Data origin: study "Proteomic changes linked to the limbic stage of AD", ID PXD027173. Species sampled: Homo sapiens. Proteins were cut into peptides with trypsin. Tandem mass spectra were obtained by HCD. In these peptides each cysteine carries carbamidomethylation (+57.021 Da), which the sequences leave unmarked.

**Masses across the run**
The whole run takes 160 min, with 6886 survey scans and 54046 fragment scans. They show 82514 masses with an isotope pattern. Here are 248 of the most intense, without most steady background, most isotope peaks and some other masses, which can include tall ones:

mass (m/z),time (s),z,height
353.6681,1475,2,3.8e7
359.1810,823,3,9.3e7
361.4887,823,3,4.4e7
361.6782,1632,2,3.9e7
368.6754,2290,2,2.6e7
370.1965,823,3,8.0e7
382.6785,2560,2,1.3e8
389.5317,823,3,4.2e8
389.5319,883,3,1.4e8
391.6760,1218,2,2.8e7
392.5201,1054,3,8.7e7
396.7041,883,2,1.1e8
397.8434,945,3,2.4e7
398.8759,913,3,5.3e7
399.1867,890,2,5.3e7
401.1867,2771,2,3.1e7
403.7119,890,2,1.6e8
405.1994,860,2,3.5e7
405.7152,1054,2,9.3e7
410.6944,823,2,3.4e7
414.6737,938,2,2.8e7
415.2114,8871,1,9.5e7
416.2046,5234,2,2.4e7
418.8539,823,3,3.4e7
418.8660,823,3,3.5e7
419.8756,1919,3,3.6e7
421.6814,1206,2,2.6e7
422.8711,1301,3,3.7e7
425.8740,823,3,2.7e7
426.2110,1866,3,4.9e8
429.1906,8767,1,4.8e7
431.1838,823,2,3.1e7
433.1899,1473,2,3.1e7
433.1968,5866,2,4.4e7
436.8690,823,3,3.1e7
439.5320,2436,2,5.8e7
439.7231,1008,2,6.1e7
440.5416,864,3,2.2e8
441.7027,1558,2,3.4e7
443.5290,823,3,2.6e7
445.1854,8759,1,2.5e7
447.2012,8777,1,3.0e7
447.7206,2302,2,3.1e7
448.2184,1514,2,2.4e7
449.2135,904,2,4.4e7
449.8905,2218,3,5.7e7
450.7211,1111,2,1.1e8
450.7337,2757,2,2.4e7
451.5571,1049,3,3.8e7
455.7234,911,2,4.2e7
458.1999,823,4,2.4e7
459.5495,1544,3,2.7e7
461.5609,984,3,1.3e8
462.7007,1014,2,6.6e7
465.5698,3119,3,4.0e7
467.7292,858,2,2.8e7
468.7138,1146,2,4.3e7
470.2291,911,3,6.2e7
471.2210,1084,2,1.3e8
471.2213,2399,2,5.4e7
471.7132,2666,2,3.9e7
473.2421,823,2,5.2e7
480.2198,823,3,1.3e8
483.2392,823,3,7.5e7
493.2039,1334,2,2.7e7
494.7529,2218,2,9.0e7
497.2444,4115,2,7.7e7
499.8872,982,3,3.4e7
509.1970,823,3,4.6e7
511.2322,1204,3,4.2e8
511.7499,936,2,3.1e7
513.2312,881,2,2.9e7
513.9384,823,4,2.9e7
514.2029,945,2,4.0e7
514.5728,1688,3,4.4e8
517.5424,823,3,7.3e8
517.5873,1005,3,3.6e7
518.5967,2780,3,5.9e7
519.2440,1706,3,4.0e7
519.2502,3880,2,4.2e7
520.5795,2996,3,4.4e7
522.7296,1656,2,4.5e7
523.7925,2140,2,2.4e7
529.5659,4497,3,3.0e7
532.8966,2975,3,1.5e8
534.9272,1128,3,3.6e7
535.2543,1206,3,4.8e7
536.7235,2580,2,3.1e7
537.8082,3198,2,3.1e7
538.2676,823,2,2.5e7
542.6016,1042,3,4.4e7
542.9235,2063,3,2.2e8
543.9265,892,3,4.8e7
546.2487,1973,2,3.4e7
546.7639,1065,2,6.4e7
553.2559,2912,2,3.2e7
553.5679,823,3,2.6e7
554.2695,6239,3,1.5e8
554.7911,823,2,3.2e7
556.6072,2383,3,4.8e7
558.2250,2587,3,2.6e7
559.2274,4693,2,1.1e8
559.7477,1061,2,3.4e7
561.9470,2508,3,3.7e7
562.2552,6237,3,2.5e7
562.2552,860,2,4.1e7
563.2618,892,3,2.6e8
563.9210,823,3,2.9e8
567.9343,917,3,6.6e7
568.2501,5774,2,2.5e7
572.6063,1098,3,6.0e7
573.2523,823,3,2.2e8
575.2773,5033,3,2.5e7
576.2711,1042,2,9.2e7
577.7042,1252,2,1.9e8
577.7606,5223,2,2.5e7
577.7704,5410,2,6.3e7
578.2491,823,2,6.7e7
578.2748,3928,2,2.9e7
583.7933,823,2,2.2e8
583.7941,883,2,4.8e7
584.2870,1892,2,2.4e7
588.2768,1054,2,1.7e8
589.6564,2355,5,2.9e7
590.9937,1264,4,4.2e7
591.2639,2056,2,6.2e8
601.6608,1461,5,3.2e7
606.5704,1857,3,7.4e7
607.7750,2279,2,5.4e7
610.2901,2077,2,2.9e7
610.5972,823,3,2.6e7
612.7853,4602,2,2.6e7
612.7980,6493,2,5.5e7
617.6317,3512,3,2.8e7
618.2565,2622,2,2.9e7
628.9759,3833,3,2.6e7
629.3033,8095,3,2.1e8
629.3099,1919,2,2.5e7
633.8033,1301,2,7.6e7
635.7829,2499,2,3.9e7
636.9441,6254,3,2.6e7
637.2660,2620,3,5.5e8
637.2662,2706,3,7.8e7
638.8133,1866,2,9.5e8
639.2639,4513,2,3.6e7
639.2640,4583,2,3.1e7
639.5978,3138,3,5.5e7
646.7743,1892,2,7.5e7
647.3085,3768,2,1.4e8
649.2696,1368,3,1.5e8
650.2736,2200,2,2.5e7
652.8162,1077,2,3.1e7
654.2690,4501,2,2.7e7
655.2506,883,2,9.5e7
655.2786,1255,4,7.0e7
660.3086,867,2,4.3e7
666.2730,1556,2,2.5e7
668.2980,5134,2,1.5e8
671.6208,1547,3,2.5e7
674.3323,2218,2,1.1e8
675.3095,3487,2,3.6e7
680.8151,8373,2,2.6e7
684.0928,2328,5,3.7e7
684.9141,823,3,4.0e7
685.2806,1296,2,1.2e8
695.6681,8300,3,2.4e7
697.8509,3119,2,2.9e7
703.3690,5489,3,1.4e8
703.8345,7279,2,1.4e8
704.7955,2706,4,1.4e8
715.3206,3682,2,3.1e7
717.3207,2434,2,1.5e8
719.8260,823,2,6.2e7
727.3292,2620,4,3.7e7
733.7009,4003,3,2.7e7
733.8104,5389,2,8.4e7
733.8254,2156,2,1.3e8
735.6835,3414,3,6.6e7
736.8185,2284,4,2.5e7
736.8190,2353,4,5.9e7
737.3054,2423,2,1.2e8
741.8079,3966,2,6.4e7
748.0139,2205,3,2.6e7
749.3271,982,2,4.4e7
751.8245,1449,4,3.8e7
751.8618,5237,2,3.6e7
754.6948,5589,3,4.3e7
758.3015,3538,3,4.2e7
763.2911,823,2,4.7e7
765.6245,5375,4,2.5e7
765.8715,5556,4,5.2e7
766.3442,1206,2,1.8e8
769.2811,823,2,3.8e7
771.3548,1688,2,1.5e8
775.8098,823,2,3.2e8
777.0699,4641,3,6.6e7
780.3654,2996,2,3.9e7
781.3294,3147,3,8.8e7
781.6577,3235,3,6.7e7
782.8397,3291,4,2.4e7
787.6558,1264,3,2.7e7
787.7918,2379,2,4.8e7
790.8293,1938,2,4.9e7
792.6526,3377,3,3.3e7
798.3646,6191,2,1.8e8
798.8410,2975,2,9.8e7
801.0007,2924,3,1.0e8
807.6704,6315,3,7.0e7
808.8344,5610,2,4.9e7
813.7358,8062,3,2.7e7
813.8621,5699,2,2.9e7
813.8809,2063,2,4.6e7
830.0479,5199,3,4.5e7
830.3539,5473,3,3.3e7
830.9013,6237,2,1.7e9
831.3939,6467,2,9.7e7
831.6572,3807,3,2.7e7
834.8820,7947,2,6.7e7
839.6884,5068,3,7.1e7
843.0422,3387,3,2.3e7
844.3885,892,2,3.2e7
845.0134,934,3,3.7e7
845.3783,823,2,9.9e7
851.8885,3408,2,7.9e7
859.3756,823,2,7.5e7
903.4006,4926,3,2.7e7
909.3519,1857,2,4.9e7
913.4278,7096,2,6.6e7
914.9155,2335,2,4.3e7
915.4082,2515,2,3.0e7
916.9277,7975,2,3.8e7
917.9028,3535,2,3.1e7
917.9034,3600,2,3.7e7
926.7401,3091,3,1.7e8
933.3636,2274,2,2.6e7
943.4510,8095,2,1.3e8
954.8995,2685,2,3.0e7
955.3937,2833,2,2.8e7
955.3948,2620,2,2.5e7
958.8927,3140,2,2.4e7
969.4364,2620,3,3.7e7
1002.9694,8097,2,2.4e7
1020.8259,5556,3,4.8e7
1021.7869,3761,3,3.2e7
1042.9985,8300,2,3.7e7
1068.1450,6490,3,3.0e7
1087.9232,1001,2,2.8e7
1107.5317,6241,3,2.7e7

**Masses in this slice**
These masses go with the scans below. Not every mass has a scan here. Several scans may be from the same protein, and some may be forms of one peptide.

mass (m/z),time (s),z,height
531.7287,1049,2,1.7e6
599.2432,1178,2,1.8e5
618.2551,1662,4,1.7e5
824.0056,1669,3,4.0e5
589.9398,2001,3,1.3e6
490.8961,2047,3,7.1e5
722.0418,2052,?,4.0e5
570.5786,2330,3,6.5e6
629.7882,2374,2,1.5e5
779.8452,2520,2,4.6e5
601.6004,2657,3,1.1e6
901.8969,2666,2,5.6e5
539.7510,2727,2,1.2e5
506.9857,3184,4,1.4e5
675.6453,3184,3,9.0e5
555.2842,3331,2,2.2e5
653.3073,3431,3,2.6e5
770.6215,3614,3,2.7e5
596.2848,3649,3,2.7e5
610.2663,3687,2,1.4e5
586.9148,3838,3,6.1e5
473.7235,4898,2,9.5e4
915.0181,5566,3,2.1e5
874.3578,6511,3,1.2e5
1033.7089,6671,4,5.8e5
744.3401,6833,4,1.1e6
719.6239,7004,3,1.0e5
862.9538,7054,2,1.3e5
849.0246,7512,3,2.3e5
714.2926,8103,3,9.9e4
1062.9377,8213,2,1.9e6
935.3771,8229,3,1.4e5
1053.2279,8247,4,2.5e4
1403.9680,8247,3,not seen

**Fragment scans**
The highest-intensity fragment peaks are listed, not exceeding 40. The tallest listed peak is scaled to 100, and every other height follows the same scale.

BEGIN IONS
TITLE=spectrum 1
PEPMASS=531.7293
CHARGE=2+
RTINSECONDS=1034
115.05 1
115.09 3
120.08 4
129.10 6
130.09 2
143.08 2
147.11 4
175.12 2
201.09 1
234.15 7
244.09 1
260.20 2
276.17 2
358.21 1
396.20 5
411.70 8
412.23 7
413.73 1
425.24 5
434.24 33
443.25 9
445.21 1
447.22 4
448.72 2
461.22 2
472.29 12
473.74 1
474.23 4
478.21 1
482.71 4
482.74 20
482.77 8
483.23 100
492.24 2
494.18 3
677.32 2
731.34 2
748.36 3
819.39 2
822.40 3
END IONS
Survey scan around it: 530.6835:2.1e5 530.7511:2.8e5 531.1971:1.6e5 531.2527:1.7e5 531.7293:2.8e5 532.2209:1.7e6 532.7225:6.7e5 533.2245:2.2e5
Proposed sequence: AAFS[Phospho]KDESK
Match confidence: firm, 99%
Protein: Neural cell adhesion molecule 1 (NCAM1, P13591)
Fragment assignments: 115.09 -> a2 | 120.08 -> immonium F | 129.10 -> y1-H2O | 130.09 -> y1-NH3 | 143.08 -> b2 | 147.11 -> y1 | 234.15 -> y2 | 411.70 -> y7-H3PO4++ | 447.22 -> y8-H3PO4++ | 478.21 -> y4 | 482.74 -> parent-H3PO4++ | 731.34 -> b7-H3PO4 | 822.40 -> y7-H3PO4

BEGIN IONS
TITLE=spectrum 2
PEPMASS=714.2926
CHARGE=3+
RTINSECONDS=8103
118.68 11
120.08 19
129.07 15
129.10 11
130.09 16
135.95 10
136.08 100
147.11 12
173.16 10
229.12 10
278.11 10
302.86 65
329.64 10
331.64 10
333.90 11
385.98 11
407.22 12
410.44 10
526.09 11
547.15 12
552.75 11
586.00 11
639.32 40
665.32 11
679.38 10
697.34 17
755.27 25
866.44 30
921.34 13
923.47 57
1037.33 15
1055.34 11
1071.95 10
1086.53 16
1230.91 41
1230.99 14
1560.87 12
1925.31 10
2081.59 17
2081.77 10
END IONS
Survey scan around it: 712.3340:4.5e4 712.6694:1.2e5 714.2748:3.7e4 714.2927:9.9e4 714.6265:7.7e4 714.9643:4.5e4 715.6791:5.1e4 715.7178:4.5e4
Proposed sequence: GASS[Phospho]PDM[Oxidation]EPSYGGGLFDMVK
Match confidence: fair, 70%
Alternatives: GAS[Phospho]SPDM[Oxidation]EPSYGGGLFDMVK - speculative, 15%
The peaks do not settle the modification site.
Protein: Auxilin (DNAJC6, O75061)
Fragment assignments for the leading candidate: 120.08 -> immonium F | 129.07 -> b2 | 129.10 -> y1-H2O | 130.09 -> y1-NH3 | 136.08 -> immonium Y | 147.11 -> y1 | 278.11 -> internal YGG | 639.32 -> y5 | 866.44 -> y8 | 923.47 -> y9 | 1037.33 -> b10-H2O | 1055.34 -> b10 | 1086.53 -> y10

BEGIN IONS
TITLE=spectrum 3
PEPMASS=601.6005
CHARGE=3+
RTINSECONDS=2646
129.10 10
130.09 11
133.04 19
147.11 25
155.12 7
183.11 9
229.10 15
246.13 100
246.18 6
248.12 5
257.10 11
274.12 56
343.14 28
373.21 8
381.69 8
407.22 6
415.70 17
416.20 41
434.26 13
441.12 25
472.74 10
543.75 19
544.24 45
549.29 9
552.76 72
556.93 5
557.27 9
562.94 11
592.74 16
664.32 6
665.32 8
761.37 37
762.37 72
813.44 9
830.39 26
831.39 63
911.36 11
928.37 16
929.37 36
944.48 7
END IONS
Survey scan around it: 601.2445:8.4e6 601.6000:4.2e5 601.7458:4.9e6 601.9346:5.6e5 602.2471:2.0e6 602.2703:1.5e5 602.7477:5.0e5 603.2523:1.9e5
Proposed sequence: HT[Phospho]EPNETTPLTEPEK
Match confidence: speculative, 30%
Alternatives: HTEPNETT[Phospho]PLTEPEK - speculative, 15%; HTEPNET[Phospho]TPLTEPEK - speculative, 10%
The peaks do not settle the modification site.
Protein: Neural cell adhesion molecule 1 (NCAM1, P13591), if the peptide is right
Fragment assignments for the leading candidate: 129.10 -> y1-H2O | 130.09 -> y1-NH3 | 147.11 -> y1 | 373.21 -> y3 | 407.22 -> y7++ | 813.44 -> y7

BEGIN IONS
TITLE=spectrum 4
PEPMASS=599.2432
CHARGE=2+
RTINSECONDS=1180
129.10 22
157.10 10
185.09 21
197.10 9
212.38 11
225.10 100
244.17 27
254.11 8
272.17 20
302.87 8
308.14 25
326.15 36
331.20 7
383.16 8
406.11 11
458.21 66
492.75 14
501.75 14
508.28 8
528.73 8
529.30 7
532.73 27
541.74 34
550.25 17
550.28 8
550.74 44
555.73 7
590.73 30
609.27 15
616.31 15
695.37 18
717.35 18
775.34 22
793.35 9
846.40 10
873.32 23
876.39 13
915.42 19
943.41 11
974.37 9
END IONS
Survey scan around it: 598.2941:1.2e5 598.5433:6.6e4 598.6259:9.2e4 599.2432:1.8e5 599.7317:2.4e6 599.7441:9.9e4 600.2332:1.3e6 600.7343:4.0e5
Proposed sequence: SPS[Phospho]ETSEQPR
Match confidence: firm, 99%
Protein: Phosphatidylinositol 4-phosphate 5-kinase type-1 gamma (PIP5K1C, O60331)
Fragment assignments: 157.10 -> a2 | 185.09 -> b2 | 254.11 -> b3-H3PO4 | 272.17 -> y2 | 383.16 -> b4-H3PO4 | 458.21 -> y8-H3PO4++ | 550.25 -> parent-H3PO4++ | 555.73 -> y9++ | 590.73 -> parent-NH3++ | 616.31 -> y5 | 717.35 -> y6 | 846.40 -> y7 | 915.42 -> y8-H3PO4

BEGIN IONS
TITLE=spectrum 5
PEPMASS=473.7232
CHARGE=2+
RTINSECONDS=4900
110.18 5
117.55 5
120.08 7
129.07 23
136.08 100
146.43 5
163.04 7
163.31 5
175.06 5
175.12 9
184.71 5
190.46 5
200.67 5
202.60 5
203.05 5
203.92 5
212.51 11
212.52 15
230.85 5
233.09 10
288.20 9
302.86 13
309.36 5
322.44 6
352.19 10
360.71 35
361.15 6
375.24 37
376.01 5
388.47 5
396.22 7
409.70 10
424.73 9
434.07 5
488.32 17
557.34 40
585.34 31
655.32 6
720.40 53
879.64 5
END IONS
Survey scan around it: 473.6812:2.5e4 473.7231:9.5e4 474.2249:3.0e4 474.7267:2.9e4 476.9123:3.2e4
Proposed sequence: GAYS[Phospho]LSIR
Match confidence: firm, 99%
Protein: Tyrosine-protein kinase Fyn (FYN, P06241) (or a close relative)
Fragment assignments: 129.07 -> b2 | 136.08 -> immonium Y | 175.12 -> y1 | 288.20 -> y2 | 360.71 -> y6-H3PO4++ | 361.15 -> b4-H3PO4 | 375.24 -> y3 | 396.22 -> y7-H3PO4++ | 409.70 -> y6++ | 424.73 -> parent-H3PO4++ | 488.32 -> y4 | 557.34 -> y5-H3PO4 | 655.32 -> y5 | 720.40 -> y6-H3PO4

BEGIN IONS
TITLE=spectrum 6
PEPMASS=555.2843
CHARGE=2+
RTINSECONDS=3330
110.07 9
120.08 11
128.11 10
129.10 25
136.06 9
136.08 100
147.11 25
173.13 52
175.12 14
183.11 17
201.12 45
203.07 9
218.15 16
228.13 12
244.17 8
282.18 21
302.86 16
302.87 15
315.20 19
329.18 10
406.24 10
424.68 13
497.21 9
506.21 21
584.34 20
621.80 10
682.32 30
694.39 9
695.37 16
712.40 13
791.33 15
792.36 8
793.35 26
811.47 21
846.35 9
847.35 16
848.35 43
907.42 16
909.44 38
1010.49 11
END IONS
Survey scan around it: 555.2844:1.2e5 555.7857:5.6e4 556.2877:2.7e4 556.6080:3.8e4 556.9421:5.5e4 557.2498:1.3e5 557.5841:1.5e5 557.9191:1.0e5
Proposed sequence: VTVQSLS[Phospho]PAK
Match confidence: good, 95%
Alternatives: VTVQS[Phospho]LSPAK - speculative, 5%
The peaks do not settle the modification site.
Protein: Striated muscle preferentially expressed protein kinase (SPEG, Q15772)
Fragment assignments for the leading candidate: 129.10 -> y1-H2O | 147.11 -> y1 | 173.13 -> a2 | 183.11 -> b2-H2O | 201.12 -> b2 | 218.15 -> y2 | 228.13 -> internal VQ | 282.18 -> b3-H2O | 315.20 -> y3 | 329.18 -> internal TVQ | 406.24 -> y8-H3PO4++ | 584.34 -> y6-H3PO4 | 682.32 -> y6 | 712.40 -> y7-H3PO4 | 792.36 -> y7-H2O | 793.35 -> y7-NH3 | 811.47 -> y8-H3PO4 | 909.44 -> y8 | 1010.49 -> y9

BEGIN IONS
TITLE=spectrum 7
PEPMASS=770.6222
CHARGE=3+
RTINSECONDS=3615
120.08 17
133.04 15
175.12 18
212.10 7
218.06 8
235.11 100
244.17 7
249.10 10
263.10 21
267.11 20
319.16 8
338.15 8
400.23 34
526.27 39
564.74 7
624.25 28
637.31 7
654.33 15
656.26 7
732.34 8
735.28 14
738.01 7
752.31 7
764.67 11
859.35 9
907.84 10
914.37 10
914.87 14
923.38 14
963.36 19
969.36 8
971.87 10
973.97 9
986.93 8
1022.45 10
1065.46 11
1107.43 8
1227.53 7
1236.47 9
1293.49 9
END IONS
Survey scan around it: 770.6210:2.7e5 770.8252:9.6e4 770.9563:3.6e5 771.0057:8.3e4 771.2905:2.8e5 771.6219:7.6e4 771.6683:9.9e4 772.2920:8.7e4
Proposed sequence: no confident match

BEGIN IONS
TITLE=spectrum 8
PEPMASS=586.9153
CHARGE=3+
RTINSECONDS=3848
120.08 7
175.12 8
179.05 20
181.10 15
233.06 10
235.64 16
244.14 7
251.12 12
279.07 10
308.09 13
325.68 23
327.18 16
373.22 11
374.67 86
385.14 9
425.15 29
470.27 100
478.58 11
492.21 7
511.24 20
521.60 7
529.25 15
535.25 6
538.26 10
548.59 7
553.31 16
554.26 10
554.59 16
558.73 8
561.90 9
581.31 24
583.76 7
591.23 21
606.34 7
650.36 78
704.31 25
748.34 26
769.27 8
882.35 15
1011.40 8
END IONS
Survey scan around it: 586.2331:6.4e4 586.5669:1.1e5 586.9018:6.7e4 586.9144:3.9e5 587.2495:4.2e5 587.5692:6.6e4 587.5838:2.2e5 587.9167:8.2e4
Proposed sequence: unassigned

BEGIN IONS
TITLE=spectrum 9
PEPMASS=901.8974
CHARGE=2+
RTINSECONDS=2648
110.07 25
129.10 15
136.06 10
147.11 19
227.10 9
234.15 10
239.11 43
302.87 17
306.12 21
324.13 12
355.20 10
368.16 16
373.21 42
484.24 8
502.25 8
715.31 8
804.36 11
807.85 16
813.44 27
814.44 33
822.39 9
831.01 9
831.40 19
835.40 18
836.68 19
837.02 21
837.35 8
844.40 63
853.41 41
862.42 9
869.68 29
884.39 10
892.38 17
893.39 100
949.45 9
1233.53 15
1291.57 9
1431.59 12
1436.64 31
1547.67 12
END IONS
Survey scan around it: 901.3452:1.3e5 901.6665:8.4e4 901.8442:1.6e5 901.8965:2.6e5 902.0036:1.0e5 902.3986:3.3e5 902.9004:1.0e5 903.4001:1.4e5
Proposed sequence: HTEPNETT[Phospho]PLTEPEK
Match confidence: fair, 65%
Alternatives: HTEPNET[Phospho]TPLTEPEK - speculative, 25%
The peaks do not settle the modification site.
Protein: Neural cell adhesion molecule 1 (NCAM1, P13591)
Fragment assignments for the leading candidate: 110.07 -> immonium H | 129.10 -> y1-H2O | 147.11 -> y1 | 239.11 -> b2 | 355.20 -> y3-H2O | 368.16 -> b3 | 373.21 -> y3 | 484.24 -> y4-H2O | 502.25 -> y4 | 813.44 -> y7 | 892.38 -> b8-H3PO4 | 893.39 -> parent-NH3++

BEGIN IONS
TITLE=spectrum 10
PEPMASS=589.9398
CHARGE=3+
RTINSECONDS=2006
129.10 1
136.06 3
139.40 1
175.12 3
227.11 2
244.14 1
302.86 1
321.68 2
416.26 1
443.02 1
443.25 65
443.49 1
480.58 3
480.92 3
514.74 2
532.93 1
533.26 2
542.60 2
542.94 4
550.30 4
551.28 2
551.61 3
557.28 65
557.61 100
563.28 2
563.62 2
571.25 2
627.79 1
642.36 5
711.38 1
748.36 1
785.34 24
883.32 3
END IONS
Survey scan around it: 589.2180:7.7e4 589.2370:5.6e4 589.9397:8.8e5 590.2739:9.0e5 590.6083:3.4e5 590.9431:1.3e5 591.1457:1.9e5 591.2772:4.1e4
Proposed sequence: TES[Phospho]RDVDSRPEIQR
Match confidence: tentative, 55%
Alternatives: T[Phospho]ESRDVDSRPEIQR - speculative, 35%
The peaks do not settle the modification site.
Protein: CKLF-like MARVEL transmembrane domain-containing protein 4 (CMTM4, Q8IZR5)
Fragment assignments for the leading candidate: 175.12 -> y1 | 244.14 -> internal SR | 321.68 -> y5++ | 416.26 -> y3 | 443.25 -> y7++ | 514.74 -> b9-H3PO4++ | 550.30 -> y9++ | 557.28 -> parent-H3PO4+++ | 557.61 -> parent-H3PO4+++ isotope | 571.25 -> b5-H3PO4 | 627.79 -> b11-H3PO4++ | 642.36 -> y5 | 748.36 -> b13-H3PO4++ | 785.34 -> b7-H3PO4 | 883.32 -> b7

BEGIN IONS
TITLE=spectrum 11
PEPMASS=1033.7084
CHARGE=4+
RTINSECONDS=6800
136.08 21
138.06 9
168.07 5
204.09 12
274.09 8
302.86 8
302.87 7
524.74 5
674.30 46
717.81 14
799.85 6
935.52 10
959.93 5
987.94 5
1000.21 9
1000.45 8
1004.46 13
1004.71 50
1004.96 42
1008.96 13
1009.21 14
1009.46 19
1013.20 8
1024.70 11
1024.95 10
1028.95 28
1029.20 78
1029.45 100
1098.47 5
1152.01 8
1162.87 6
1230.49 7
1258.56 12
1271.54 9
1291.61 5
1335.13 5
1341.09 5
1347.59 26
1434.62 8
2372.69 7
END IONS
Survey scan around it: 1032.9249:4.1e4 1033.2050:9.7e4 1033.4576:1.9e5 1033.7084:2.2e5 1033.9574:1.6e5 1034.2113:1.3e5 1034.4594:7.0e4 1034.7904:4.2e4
Proposed sequence: unknown

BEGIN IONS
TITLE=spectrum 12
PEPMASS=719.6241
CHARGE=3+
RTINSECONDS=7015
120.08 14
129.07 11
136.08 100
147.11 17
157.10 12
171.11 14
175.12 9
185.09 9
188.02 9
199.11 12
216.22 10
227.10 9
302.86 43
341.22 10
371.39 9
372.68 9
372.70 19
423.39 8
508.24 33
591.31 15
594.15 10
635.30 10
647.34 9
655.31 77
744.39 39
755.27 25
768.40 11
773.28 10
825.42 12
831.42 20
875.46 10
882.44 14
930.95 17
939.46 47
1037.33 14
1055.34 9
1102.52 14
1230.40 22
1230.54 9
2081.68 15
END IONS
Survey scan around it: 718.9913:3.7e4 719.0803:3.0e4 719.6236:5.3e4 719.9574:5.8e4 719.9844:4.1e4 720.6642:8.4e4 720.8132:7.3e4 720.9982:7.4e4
Proposed sequence: GASS[Phospho]PDM[Oxidation]EPSYGGGLFDM[Oxidation]VK
Match confidence: fair, 80%
Alternatives: GAS[Phospho]SPDM[Oxidation]EPSYGGGLFDM[Oxidation]VK - speculative, 15%
The peaks do not settle the modification site.
Protein: Auxilin (DNAJC6, O75061)
Fragment assignments for the leading candidate: 120.08 -> immonium F | 129.07 -> b2 | 136.08 -> immonium Y | 147.11 -> y1 | 157.10 -> internal PS-CO | 171.11 -> internal GL | 185.09 -> internal PS | 199.11 -> internal EP-CO | 227.10 -> internal EP | 508.24 -> y4 | 591.31 -> y5-CH4SO | 655.31 -> y5 | 768.40 -> y6 | 773.28 -> b8-H3PO4 | 825.42 -> y7 | 875.46 -> y9-CH4SO | 882.44 -> y8 | 939.46 -> y9 | 1037.33 -> b10-H2O | 1055.34 -> b10 | 1102.52 -> y10

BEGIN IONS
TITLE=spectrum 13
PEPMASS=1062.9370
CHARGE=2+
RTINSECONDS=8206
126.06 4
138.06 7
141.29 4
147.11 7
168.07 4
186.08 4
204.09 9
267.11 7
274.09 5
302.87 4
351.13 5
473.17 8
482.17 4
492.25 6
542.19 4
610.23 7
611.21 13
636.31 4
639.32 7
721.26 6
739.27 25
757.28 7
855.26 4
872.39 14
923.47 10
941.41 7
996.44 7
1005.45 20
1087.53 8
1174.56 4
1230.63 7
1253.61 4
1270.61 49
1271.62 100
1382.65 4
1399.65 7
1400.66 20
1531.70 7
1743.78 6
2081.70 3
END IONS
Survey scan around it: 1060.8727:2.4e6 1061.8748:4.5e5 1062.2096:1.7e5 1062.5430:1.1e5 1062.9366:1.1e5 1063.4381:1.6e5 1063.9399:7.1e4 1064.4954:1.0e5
Proposed sequence: GASS[Phospho]PDMEPSYGGGLFDMVK
Match confidence: fair, 75%
Alternatives: GAS[Phospho]SPDMEPSYGGGLFDMVK - speculative, 10%
The peaks do not settle the modification site.
Protein: Auxilin (DNAJC6, O75061)
Fragment assignments for the leading candidate: 147.11 -> y1 | 473.17 -> internal PDME | 492.25 -> y4 | 639.32 -> y5 | 757.28 -> b8-H3PO4 | 855.26 -> b8 | 923.47 -> y9 | 1270.61 -> y12 | 1399.65 -> y13

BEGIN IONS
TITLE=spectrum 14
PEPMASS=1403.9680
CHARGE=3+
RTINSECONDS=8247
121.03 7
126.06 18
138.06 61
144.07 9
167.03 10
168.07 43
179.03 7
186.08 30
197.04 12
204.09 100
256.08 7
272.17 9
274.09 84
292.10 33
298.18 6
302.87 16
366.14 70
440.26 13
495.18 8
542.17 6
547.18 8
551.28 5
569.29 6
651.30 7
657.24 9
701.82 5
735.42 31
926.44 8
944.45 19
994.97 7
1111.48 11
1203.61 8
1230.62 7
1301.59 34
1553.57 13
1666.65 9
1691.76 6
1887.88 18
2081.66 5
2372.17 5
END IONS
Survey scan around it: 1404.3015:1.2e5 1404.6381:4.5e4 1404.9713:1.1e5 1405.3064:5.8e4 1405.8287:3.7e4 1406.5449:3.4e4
Proposed sequence: VGVAQDTDDCDDFDISQLNLTPVTSTTPSTNS[Phospho]PPTPAPR
Match confidence: good, 85%
Protein: Disabled homolog 1 (DAB1, O75553)
Fragment assignments: 272.17 -> y2 | 298.18 -> internal TPV | 440.26 -> y4 | 651.30 -> y12++ | 701.82 -> y13++ | 735.42 -> y7 | 944.45 -> y18++ | 994.97 -> y19++ | 1203.61 -> y12-H3PO4 | 1301.59 -> y12 | 1553.57 -> b14 | 1666.65 -> b15 | 1691.76 -> y16 | 1887.88 -> y18

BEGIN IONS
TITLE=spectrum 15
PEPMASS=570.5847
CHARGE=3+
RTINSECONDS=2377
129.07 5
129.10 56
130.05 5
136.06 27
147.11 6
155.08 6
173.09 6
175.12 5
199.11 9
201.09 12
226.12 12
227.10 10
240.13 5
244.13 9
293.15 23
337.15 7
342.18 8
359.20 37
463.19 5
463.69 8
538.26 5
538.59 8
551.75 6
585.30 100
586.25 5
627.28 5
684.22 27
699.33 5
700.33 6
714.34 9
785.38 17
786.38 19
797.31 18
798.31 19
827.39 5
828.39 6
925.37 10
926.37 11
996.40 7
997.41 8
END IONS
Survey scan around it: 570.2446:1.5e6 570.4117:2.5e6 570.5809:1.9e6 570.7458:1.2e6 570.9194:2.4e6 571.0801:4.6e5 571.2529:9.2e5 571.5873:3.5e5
Proposed sequence: KGS[Phospho]SDELQAEPEPSR
Match confidence: tentative, 50%
Alternatives: KGSS[Phospho]DELQAEPEPSR - tentative, 45%
The peaks do not settle the modification site.
Protein: Isoform 8 of Disks large homolog 1 (DLG1, Q12959-8) (or a close relative)
Fragment assignments for the leading candidate: 173.09 -> internal AE-CO | 175.12 -> y1 | 199.11 -> internal EP-CO | 201.09 -> internal AE | 227.10 -> internal EP | 293.15 -> y5++ | 342.18 -> b4-H3PO4 | 359.20 -> y3 | 463.19 -> b8++ | 585.30 -> y5 | 586.25 -> b6-H3PO4 | 627.28 -> b12-H3PO4++ | 684.22 -> b6 | 699.33 -> b7-H3PO4 | 714.34 -> y6 | 785.38 -> y7 | 797.31 -> b7 | 827.39 -> b8-H3PO4 | 925.37 -> b8 | 926.37 -> b8 isotope | 996.40 -> b9 | 997.41 -> b9 isotope

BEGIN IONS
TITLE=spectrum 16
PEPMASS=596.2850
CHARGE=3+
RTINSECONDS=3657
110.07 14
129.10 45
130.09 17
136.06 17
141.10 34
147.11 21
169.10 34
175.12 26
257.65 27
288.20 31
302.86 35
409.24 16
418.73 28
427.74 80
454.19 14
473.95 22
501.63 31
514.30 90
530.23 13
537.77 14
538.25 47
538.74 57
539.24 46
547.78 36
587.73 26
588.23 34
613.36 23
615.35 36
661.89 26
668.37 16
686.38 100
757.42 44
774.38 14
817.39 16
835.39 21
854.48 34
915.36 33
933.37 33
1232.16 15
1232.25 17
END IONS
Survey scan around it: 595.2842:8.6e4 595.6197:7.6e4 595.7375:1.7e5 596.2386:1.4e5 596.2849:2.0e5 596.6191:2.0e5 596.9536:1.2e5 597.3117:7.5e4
Proposed sequence: KSPS[Phospho]PPDGSPAATPEIR
Match confidence: tentative, 60%
Alternatives: KS[Phospho]PSPPDGSPAATPEIR - speculative, 30%
The peaks do not settle the modification site.
Protein: Myc box-dependent-interacting protein 1 (BIN1, O00499)
Fragment assignments for the leading candidate: 141.10 -> internal PA-CO | 169.10 -> internal PA | 175.12 -> y1 | 257.65 -> y4++ | 288.20 -> y2 | 418.73 -> y8-H2O++ | 427.74 -> y8++ | 454.19 -> internal PPDGS | 514.30 -> y4 | 537.77 -> b12-H3PO4++ | 615.35 -> y5 | 668.37 -> y6-H2O | 686.38 -> y6 | 757.42 -> y7 | 835.39 -> b9-H3PO4 | 854.48 -> y8 | 915.36 -> b9-H2O | 933.37 -> b9

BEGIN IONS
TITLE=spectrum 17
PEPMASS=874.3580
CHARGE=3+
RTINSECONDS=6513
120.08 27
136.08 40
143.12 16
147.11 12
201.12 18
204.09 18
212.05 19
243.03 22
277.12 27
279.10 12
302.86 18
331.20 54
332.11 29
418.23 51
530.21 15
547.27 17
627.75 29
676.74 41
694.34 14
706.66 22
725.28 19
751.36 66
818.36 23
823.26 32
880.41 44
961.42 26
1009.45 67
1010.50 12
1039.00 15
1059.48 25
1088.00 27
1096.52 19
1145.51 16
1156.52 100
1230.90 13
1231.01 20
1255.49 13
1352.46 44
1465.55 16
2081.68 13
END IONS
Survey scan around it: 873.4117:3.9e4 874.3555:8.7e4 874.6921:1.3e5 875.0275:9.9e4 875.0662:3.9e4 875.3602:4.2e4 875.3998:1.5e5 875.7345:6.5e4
Proposed sequence: S[Phospho]SASHASDPTTDDIFEEGFESPSK
Match confidence: speculative, 30%
Alternatives: SS[Phospho]ASHASDPTTDDIFEEGFESPSK - speculative, 20%; SSAS[Phospho]HASDPTTDDIFEEGFESPSK - speculative, 20%; SSASHAS[Phospho]DPTTDDIFEEGFESPSK - speculative, 15%
The peaks do not settle the modification site.
Protein: Disabled homolog 1 (DAB1, O75553)
Fragment assignments for the leading candidate: 120.08 -> immonium F | 147.11 -> y1 | 277.12 -> internal FE | 331.20 -> y3 | 332.11 -> internal TDD | 418.23 -> y4 | 530.21 -> internal PTTDD | 547.27 -> y5 | 627.75 -> b13-H3PO4++ | 676.74 -> b13++ | 694.34 -> y6 | 725.28 -> b8-H3PO4 | 751.36 -> y7 | 823.26 -> b8 | 880.41 -> y8 | 1009.45 -> y9 | 1156.52 -> y10 | 1352.46 -> b13 | 1465.55 -> b14

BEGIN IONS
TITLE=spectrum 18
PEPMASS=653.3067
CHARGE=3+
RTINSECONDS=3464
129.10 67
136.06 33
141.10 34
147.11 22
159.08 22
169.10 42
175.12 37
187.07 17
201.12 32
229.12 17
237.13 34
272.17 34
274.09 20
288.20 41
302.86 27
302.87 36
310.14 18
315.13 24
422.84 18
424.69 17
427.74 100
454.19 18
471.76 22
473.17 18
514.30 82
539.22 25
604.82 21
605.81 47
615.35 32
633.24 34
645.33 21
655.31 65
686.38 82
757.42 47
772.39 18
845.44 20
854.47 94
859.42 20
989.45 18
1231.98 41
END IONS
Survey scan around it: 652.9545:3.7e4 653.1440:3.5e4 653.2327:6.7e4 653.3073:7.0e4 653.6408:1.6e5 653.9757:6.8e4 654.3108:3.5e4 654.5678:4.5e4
Proposed sequence: GNKS[Phospho]PSPPDGSPAATPEIR
Match confidence: fair, 70%
Alternatives: GNKSPS[Phospho]PPDGSPAATPEIR - speculative, 20%
The peaks do not settle the modification site.
Protein: Myc box-dependent-interacting protein 1 (BIN1, O00499)
Fragment assignments for the leading candidate: 141.10 -> internal PA-CO | 169.10 -> internal PA | 175.12 -> y1 | 272.17 -> a3 | 288.20 -> y2 | 310.14 -> internal PPD | 427.74 -> y8++ | 454.19 -> internal PPDGS | 514.30 -> y4 | 605.81 -> y12++ | 615.35 -> y5 | 633.24 -> b6-H2O | 645.33 -> y13-H2O++ | 686.38 -> y6 | 757.42 -> y7 | 854.47 -> y8

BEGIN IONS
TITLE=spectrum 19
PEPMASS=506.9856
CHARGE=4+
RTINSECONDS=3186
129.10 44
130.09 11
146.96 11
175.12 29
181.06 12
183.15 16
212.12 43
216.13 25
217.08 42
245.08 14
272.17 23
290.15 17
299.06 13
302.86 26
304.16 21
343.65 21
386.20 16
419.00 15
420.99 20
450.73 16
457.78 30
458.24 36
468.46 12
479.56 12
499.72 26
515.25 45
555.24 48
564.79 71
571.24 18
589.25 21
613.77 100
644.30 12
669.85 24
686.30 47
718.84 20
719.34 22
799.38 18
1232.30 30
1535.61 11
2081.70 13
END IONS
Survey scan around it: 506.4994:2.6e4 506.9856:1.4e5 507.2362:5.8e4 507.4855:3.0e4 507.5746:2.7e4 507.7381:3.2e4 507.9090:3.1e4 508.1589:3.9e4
Proposed sequence: DESKEPIVEVRT[Phospho]EEER
Match confidence: firm, 99%
Protein: Neural cell adhesion molecule 1 (NCAM1, P13591)
Fragment assignments: 175.12 -> y1 | 216.13 -> internal SK | 217.08 -> a2 | 245.08 -> b2 | 304.16 -> y2 | 343.65 -> b6++ | 450.73 -> y7-H3PO4++ | 479.56 -> y11+++ | 499.72 -> y7++ | 515.25 -> y8-H3PO4++ | 555.24 -> y8-H2O++ | 564.79 -> y9-H3PO4++ | 571.24 -> b5-H2O | 589.25 -> b5 | 613.77 -> y9++ | 669.85 -> y11-H3PO4++ | 686.30 -> b6 | 718.84 -> y11++ | 719.34 -> y11++ isotope | 799.38 -> b7

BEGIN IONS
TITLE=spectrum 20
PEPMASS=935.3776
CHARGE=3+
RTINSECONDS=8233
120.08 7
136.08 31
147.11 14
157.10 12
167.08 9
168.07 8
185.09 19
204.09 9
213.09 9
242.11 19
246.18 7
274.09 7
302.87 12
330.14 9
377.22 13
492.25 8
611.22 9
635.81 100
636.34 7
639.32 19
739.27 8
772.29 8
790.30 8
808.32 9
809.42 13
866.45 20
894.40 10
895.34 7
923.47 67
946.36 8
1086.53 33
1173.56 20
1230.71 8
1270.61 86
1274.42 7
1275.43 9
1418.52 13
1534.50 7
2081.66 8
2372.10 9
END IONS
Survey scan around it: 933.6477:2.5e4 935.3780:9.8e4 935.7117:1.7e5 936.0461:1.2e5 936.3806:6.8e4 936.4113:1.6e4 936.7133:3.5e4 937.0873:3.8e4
Proposed sequence: ASTMDSSGASS[Phospho]PDMEPSYGGGLFDMVK
Match confidence: good, 95%
Protein: a variant or close relative of Auxilin (DNAJC6, O75061)
Fragment assignments: 120.08 -> immonium F | 136.08 -> immonium Y | 147.11 -> y1 | 157.10 -> internal PS-CO | 167.08 -> internal PS-H2O | 185.09 -> internal PS | 213.09 -> internal PD | 242.11 -> b3-H2O | 246.18 -> y2 | 377.22 -> y3 | 492.25 -> y4 | 635.81 -> y12++ | 639.32 -> y5 | 790.30 -> b9-H2O | 808.32 -> b9 | 809.42 -> y7 | 866.45 -> y8 | 895.34 -> b10 | 923.47 -> y9 | 1086.53 -> y10 | 1173.56 -> y11 | 1270.61 -> y12 | 1274.42 -> b13 | 1275.43 -> b13 isotope | 1534.50 -> b15

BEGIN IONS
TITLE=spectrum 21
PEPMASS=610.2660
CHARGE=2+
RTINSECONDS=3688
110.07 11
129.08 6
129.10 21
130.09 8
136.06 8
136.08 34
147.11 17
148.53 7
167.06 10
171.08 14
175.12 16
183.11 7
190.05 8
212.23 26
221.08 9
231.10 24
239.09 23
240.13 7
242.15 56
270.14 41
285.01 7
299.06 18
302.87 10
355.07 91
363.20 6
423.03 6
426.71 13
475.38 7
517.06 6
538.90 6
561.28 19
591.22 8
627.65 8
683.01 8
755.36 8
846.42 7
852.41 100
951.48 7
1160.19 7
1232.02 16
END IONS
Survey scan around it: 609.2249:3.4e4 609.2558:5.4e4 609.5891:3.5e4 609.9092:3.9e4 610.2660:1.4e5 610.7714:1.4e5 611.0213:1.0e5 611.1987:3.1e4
Proposed sequence: S[Phospho]TVPTDFSSAK
Match confidence: good, 85%
Alternatives: ST[Phospho]VPTDFSSAK - speculative, 15%
The peaks do not settle the modification site.
Protein: Leukocyte surface antigen CD47 (CD47, Q08722)
Fragment assignments for the leading candidate: 129.10 -> y1-H2O | 130.09 -> y1-NH3 | 147.11 -> y1 | 171.08 -> b2-H3PO4 | 270.14 -> y5++ | 426.71 -> y8++ | 561.28 -> parent-H3PO4++ | 755.36 -> y7 | 852.41 -> y8 | 951.48 -> y9

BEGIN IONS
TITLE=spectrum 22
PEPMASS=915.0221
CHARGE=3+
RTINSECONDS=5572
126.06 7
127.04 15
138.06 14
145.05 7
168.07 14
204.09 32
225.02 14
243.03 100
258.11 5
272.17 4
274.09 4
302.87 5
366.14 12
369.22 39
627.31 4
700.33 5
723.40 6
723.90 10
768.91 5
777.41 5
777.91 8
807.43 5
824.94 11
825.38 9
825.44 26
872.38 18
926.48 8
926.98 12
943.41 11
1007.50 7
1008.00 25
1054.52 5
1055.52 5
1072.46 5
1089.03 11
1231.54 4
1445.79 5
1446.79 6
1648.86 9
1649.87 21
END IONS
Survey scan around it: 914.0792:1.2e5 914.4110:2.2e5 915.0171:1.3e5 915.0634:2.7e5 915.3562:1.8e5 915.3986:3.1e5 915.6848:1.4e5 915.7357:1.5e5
Proposed sequence: AGEQQLS[Phospho]EPEDMEM[Oxidation]EAGDTDDPPR
Match confidence: tentative, 55%
Alternatives: AGEQQLS[Phospho]EPEDM[Oxidation]EMEAGDTDDPPR - speculative, 30%
The peaks do not settle the modification site.
Protein: Ubiquitin carboxyl-terminal hydrolase 7 (USP7, Q93009)
Fragment assignments for the leading candidate: 258.11 -> b3 | 272.17 -> y2 | 369.22 -> y3 | 627.31 -> b6 | 700.33 -> y6 | 825.38 -> b8-H3PO4 | 872.38 -> y8 | 943.41 -> y9 | 1072.46 -> y10

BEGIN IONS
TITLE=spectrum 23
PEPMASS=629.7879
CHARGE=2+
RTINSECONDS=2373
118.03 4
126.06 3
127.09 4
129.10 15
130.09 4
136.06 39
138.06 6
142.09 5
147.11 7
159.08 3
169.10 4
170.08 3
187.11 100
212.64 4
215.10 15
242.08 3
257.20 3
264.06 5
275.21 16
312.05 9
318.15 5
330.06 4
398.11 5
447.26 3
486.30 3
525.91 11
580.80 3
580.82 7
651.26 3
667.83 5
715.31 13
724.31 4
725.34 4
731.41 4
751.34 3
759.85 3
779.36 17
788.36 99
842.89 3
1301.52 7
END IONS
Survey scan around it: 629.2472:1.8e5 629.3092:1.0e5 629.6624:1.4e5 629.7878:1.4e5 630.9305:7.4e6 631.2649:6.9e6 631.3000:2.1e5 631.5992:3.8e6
Proposed sequence: SATS[Phospho]TSASPTLR
Match confidence: tentative, 50%
Alternatives: SAT[Phospho]STSASPTLR - speculative, 20%; SATST[Phospho]SASPTLR - speculative, 15%
The peaks do not settle the modification site.
Protein: Auxilin (DNAJC6, O75061)
Fragment assignments for the leading candidate: 159.08 -> b2 | 486.30 -> y4 | 580.80 -> parent-H3PO4++ | 731.41 -> y7

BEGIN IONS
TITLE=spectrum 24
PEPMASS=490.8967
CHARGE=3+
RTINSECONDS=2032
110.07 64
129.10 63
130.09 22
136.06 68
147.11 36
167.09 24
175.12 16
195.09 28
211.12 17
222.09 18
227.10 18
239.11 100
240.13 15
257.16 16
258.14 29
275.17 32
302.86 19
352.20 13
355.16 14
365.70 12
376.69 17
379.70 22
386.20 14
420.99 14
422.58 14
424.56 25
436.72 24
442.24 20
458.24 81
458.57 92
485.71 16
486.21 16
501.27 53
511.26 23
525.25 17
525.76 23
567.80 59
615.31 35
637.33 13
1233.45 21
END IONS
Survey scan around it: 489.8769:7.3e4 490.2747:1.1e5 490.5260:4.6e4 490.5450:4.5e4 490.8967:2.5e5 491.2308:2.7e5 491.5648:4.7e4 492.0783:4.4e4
Proposed sequence: THLS[Phospho]LSHNPEQK
Match confidence: fair, 65%
Alternatives: THLSLS[Phospho]HNPEQK - speculative, 35%
The peaks do not settle the modification site.
Protein: C-1-tetrahydrofolate synthase, cytoplasmic (MTHFD1, P11586)
Fragment assignments for the leading candidate: 110.07 -> immonium H | 129.10 -> y1-H2O | 130.09 -> y1-NH3 | 147.11 -> y1 | 211.12 -> a2 | 227.10 -> internal PE | 239.11 -> b2 | 257.16 -> y2-H2O | 258.14 -> y2-NH3 | 275.17 -> y2 | 352.20 -> b3 | 355.16 -> internal PEQ | 376.69 -> y6++ | 379.70 -> b7-H3PO4++ | 386.20 -> y3-H2O | 436.72 -> b8-H3PO4++ | 458.24 -> parent-H3PO4+++ | 458.57 -> parent-H3PO4+++ isotope | 485.71 -> b8++ | 486.21 -> b8++ isotope | 501.27 -> y4 | 511.26 -> y9-H3PO4++ | 567.80 -> y10-H3PO4++ | 615.31 -> y5

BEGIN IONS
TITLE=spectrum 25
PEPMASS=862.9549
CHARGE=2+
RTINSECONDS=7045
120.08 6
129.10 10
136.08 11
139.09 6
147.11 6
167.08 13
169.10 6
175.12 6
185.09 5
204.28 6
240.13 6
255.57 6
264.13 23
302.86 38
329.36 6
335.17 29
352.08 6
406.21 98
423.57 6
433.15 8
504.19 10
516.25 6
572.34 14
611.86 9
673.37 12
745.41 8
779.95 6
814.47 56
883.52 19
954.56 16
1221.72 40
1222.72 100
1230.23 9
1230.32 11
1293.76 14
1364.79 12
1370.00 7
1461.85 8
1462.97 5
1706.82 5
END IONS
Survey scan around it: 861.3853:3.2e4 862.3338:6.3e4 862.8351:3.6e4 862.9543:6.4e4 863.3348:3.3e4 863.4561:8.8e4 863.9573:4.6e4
Proposed sequence: S[Phospho]PPAAPAVAPLTPASLGK
Match confidence: good, 90%
Protein: Pannexin-2 (PANX2, Q96RD6)
Fragment assignments: 129.10 -> y1-H2O | 147.11 -> y1 | 167.08 -> b2-H3PO4 | 169.10 -> internal PA | 240.13 -> internal PAA | 264.13 -> b3-H3PO4 | 335.17 -> b4-H3PO4 | 406.21 -> b5-H3PO4 | 433.15 -> b4 | 504.19 -> b5 | 572.34 -> y6 | 673.37 -> b8-H3PO4 | 883.52 -> y9 | 954.56 -> y10 | 1221.72 -> y13

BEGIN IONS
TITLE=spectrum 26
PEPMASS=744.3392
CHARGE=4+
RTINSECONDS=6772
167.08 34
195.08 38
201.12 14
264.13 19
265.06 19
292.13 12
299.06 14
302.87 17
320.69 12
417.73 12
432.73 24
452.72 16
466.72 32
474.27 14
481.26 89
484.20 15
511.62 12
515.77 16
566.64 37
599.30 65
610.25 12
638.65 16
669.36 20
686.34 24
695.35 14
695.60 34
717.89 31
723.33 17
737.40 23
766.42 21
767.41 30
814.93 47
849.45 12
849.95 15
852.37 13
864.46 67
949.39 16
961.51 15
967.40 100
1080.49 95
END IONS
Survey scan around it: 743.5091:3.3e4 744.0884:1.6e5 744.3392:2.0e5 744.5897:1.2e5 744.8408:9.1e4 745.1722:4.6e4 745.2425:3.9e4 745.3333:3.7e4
Proposed sequence: unassigned

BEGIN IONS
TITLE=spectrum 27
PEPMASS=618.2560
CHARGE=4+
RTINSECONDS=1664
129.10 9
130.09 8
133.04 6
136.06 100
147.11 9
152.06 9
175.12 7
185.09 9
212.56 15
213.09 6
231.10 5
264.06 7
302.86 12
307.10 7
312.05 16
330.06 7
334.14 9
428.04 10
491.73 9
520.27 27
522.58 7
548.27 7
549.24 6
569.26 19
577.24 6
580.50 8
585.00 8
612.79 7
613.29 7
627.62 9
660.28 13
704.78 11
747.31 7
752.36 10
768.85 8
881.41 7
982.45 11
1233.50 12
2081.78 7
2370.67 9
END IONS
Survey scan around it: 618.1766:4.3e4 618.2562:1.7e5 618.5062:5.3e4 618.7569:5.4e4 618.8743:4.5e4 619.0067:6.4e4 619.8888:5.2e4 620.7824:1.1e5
Proposed sequence: ETTCSKES[Phospho]NEELTESCETKK
Match confidence: fair, 80%
Alternatives: ETTCS[Phospho]KESNEELTESCETKK - speculative, 5%
The peaks do not settle the modification site.
Protein: Kininogen-1 (KNG1, P01042)
Fragment assignments for the leading candidate: 129.10 -> y1-H2O | 130.09 -> y1-NH3 | 133.04 -> immonium C(cam) | 147.11 -> y1 | 213.09 -> b2-H2O | 231.10 -> b2 | 491.73 -> y8++ | 548.27 -> y9++ | 612.79 -> y10++ | 613.29 -> y10++ isotope | 660.28 -> y16+++ | 747.31 -> y18+++ | 752.36 -> y6 | 768.85 -> y13-H3PO4++ | 881.41 -> y7 | 982.45 -> y8

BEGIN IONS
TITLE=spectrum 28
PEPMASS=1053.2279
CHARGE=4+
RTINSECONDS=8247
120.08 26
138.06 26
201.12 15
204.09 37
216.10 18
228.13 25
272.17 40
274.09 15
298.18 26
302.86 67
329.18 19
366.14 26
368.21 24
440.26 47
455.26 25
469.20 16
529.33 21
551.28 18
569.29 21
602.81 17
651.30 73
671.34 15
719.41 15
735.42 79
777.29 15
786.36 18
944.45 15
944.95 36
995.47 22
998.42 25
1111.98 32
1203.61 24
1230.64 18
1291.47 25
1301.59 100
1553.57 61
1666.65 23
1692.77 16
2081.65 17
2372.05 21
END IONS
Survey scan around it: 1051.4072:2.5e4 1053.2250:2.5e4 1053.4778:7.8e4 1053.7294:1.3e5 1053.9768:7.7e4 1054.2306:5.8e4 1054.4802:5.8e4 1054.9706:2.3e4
Same neutral mass as scan 14, at another charge and at about the same time. The peaks in common include scan 14's b14, b15, y2, y4, y7, y12, y12++ and y18++.
Proposed sequence: VGVAQDTDDCDDFDISQLNLTPVTSTTPSTNS[Phospho]PPTPAPR
Match confidence: fair, 65%
Alternatives: VGVAQDTDDCDDFDISQLNLTPVTSTTPST[Phospho]NSPPTPAPR - speculative, 15%; VGVAQDTDDCDDFDISQLNLTPVTSTTPS[Phospho]TNSPPTPAPR - speculative, 10%
The peaks do not settle the modification site.
Protein: Disabled homolog 1 (DAB1, O75553)
Fragment assignments for the leading candidate: 120.08 -> immonium F | 201.12 -> internal IS | 216.10 -> internal SQ | 228.13 -> internal LN | 272.17 -> y2 | 298.18 -> internal TPV | 329.18 -> internal ISQ | 368.21 -> y7++ | 440.26 -> y4 | 455.26 -> b5 | 651.30 -> y12++ | 671.34 -> b7 | 735.42 -> y7 | 786.36 -> b8 | 944.45 -> y18++ | 1203.61 -> y12-H3PO4 | 1291.47 -> b12 | 1301.59 -> y12 | 1553.57 -> b14 | 1666.65 -> b15

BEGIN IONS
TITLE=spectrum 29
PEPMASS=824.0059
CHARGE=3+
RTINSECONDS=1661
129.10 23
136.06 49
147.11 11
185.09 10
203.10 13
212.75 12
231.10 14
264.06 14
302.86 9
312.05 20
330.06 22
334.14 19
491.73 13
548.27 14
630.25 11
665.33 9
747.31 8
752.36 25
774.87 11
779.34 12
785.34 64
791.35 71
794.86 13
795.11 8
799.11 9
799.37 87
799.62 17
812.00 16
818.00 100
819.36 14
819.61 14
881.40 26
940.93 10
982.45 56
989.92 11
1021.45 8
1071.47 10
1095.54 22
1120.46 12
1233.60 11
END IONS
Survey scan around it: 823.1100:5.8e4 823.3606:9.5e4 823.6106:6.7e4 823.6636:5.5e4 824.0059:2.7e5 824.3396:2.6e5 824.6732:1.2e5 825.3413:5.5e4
Proposed sequence: ETTCS[Phospho]KESNEELTESCETKK
Match confidence: tentative, 55%
Alternatives: ETTCSKES[Phospho]NEELTESCETKK - speculative, 35%
The peaks do not settle the modification site.
Protein: Kininogen-1 (KNG1, P01042)
Fragment assignments for the leading candidate: 129.10 -> y1-H2O | 147.11 -> y1 | 203.10 -> a2 | 231.10 -> b2 | 491.73 -> y8++ | 548.27 -> y9++ | 665.33 -> y5 | 747.31 -> y18+++ | 752.36 -> y6 | 791.35 -> parent-H3PO4+++ | 818.00 -> parent-H2O+++ | 881.40 -> y7 | 940.93 -> y16-H3PO4++ | 982.45 -> y8 | 989.92 -> y16++ | 1071.47 -> y18-H3PO4++ | 1095.54 -> y9 | 1120.46 -> y18++

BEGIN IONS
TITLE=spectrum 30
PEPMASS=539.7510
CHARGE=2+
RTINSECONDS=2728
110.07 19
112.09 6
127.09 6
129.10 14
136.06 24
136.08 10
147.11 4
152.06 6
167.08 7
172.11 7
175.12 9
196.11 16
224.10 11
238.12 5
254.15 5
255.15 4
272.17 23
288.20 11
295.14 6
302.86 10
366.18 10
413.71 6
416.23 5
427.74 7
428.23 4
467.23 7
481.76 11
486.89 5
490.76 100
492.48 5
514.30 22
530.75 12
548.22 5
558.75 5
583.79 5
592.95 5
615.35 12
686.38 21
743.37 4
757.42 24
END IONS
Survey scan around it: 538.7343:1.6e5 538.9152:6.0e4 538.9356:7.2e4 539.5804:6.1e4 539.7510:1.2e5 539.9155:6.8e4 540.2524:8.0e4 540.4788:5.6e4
Proposed sequence: GS[Phospho]PAATPEIR
Match confidence: firm, 99%
Protein: Myc box-dependent-interacting protein 1 (BIN1, O00499)
Fragment assignments: 112.09 -> immonium R-NH3 | 175.12 -> y1 | 224.10 -> b3-H3PO4 | 288.20 -> y2 | 295.14 -> b4-H3PO4 | 366.18 -> b5-H3PO4 | 427.74 -> y8++ | 467.23 -> b6-H3PO4 | 490.76 -> parent-H3PO4++ | 514.30 -> y4 | 615.35 -> y5 | 686.38 -> y6 | 757.42 -> y7

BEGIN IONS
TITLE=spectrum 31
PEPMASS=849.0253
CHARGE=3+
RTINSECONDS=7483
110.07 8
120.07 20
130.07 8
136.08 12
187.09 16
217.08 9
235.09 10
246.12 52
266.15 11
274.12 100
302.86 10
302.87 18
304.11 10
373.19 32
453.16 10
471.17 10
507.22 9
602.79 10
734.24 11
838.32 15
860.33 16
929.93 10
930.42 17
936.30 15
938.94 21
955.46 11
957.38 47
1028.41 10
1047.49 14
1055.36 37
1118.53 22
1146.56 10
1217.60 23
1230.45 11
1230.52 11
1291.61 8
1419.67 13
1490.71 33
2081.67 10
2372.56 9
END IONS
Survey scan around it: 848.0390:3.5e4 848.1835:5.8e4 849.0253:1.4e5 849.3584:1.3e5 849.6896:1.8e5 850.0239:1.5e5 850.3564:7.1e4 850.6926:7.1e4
Proposed sequence: SWVYSPLHYSAQAPPAS[Phospho]DGESDT
Match confidence: good, 85%
Alternatives: SWVYSPLHYSAQAPPASDGES[Phospho]DT - speculative, 5%
The peaks do not settle the modification site.
Protein: Phosphatidylinositol 4-phosphate 5-kinase type-1 gamma (PIP5K1C, O60331)
Fragment assignments for the leading candidate: 110.07 -> immonium H | 120.07 -> y1 | 136.08 -> immonium Y | 217.08 -> y2-H2O | 235.09 -> y2 | 246.12 -> a2 | 266.15 -> internal APP | 274.12 -> b2 | 304.11 -> y3-H2O | 373.19 -> b3 | 860.33 -> y9-H3PO4 | 957.38 -> y10-H3PO4 | 1028.41 -> y11-H3PO4 | 1055.36 -> y10 | 1291.61 -> b11 | 1419.67 -> b12 | 1490.71 -> b13

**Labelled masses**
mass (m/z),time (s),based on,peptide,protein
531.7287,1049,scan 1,AAFS[Phospho]KDESK,NCAM1
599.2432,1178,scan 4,SPS[Phospho]ETSEQPR,PIP5K1C
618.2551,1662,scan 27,ETTCSKES[Phospho]NEELTESCETKK (site uncertain),KNG1
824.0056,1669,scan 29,ETTCS[Phospho]KESNEELTESCETKK (site uncertain),KNG1
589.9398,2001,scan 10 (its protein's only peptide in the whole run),TES[Phospho]RDVDSRPEIQR (site uncertain),CMTM4 (rests on one peptide)
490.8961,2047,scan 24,THLS[Phospho]LSHNPEQK (site uncertain),MTHFD1
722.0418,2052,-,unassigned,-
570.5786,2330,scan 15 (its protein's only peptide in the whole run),KGS[Phospho]SDELQAEPEPSR (site uncertain),DLG1 (or a close relative) (rests on one peptide)
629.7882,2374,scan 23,SATS[Phospho]TSASPTLR (site uncertain),DNAJC6
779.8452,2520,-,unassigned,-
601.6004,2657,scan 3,HT[Phospho]EPNETTPLTEPEK (only a guess),"NCAM1, if the peptide is right"
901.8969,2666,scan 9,HTEPNETT[Phospho]PLTEPEK (site uncertain),NCAM1
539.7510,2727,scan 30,GS[Phospho]PAATPEIR,BIN1
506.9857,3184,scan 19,DESKEPIVEVRT[Phospho]EEER,NCAM1
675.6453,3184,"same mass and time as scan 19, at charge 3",DESKEPIVEVRT[Phospho]EEER,NCAM1
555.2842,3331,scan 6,VTVQSLS[Phospho]PAK (site uncertain),SPEG
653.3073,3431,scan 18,GNKS[Phospho]PSPPDGSPAATPEIR (site uncertain),BIN1
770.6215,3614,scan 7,unassigned,-
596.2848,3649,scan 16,KSPS[Phospho]PPDGSPAATPEIR (site uncertain),BIN1
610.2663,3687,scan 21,S[Phospho]TVPTDFSSAK (site uncertain),CD47
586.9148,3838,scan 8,unassigned,-
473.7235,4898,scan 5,GAYS[Phospho]LSIR,FYN (or a close relative)
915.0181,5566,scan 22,AGEQQLS[Phospho]EPEDMEM[Oxidation]EAGDTDDPPR (site uncertain),USP7
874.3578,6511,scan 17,S[Phospho]SASHASDPTTDDIFEEGFESPSK (site uncertain),DAB1
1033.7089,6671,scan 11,unassigned,-
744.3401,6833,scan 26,unassigned,-
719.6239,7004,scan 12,GASS[Phospho]PDM[Oxidation]EPSYGGGLFDM[Oxidation]VK (site uncertain),DNAJC6
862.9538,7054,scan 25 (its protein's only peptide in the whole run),S[Phospho]PPAAPAVAPLTPASLGK,PANX2 (rests on one peptide)
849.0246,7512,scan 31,SWVYSPLHYSAQAPPAS[Phospho]DGESDT (site uncertain),PIP5K1C
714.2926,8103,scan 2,GASS[Phospho]PDM[Oxidation]EPSYGGGLFDMVK (site uncertain),DNAJC6
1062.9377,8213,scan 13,GASS[Phospho]PDMEPSYGGGLFDMVK (site uncertain),DNAJC6
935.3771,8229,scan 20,ASTMDSSGASS[Phospho]PDMEPSYGGGLFDMVK,a variant or close relative of DNAJC6
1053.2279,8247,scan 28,VGVAQDTDDCDDFDISQLNLTPVTSTTPSTNS[Phospho]PPTPAPR (site uncertain),DAB1
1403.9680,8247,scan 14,VGVAQDTDDCDDFDISQLNLTPVTSTTPSTNS[Phospho]PPTPAPR,DAB1

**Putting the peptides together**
- Scans 1, 9 and 19: 3 peptides of Neural cell adhesion molecule 1 (NCAM1, P13591). These scans cover residues 777-797 and 806-820 of its 858 residues. Scan 3 may belong here too.
- Scans 2, 12, 13, 20 and 23: 3 peptides of Auxilin (DNAJC6, O75061) or of its close relatives.
- Scans 4 and 31: 2 peptides of Phosphatidylinositol 4-phosphate 5-kinase type-1 gamma (PIP5K1C, O60331). These scans cover residues 539-548 and 646-668 of its 668 residues.
- Scans 14, 17 and 28: 2 peptides of Disabled homolog 1 (DAB1, O75553). These scans cover residues 483-521 and 528-551 of its 588 residues.
- Scans 16, 18 and 30: 3 peptides of Myc box-dependent-interacting protein 1 (BIN1, O00499). These scans cover residues 293-311 of its 593 residues.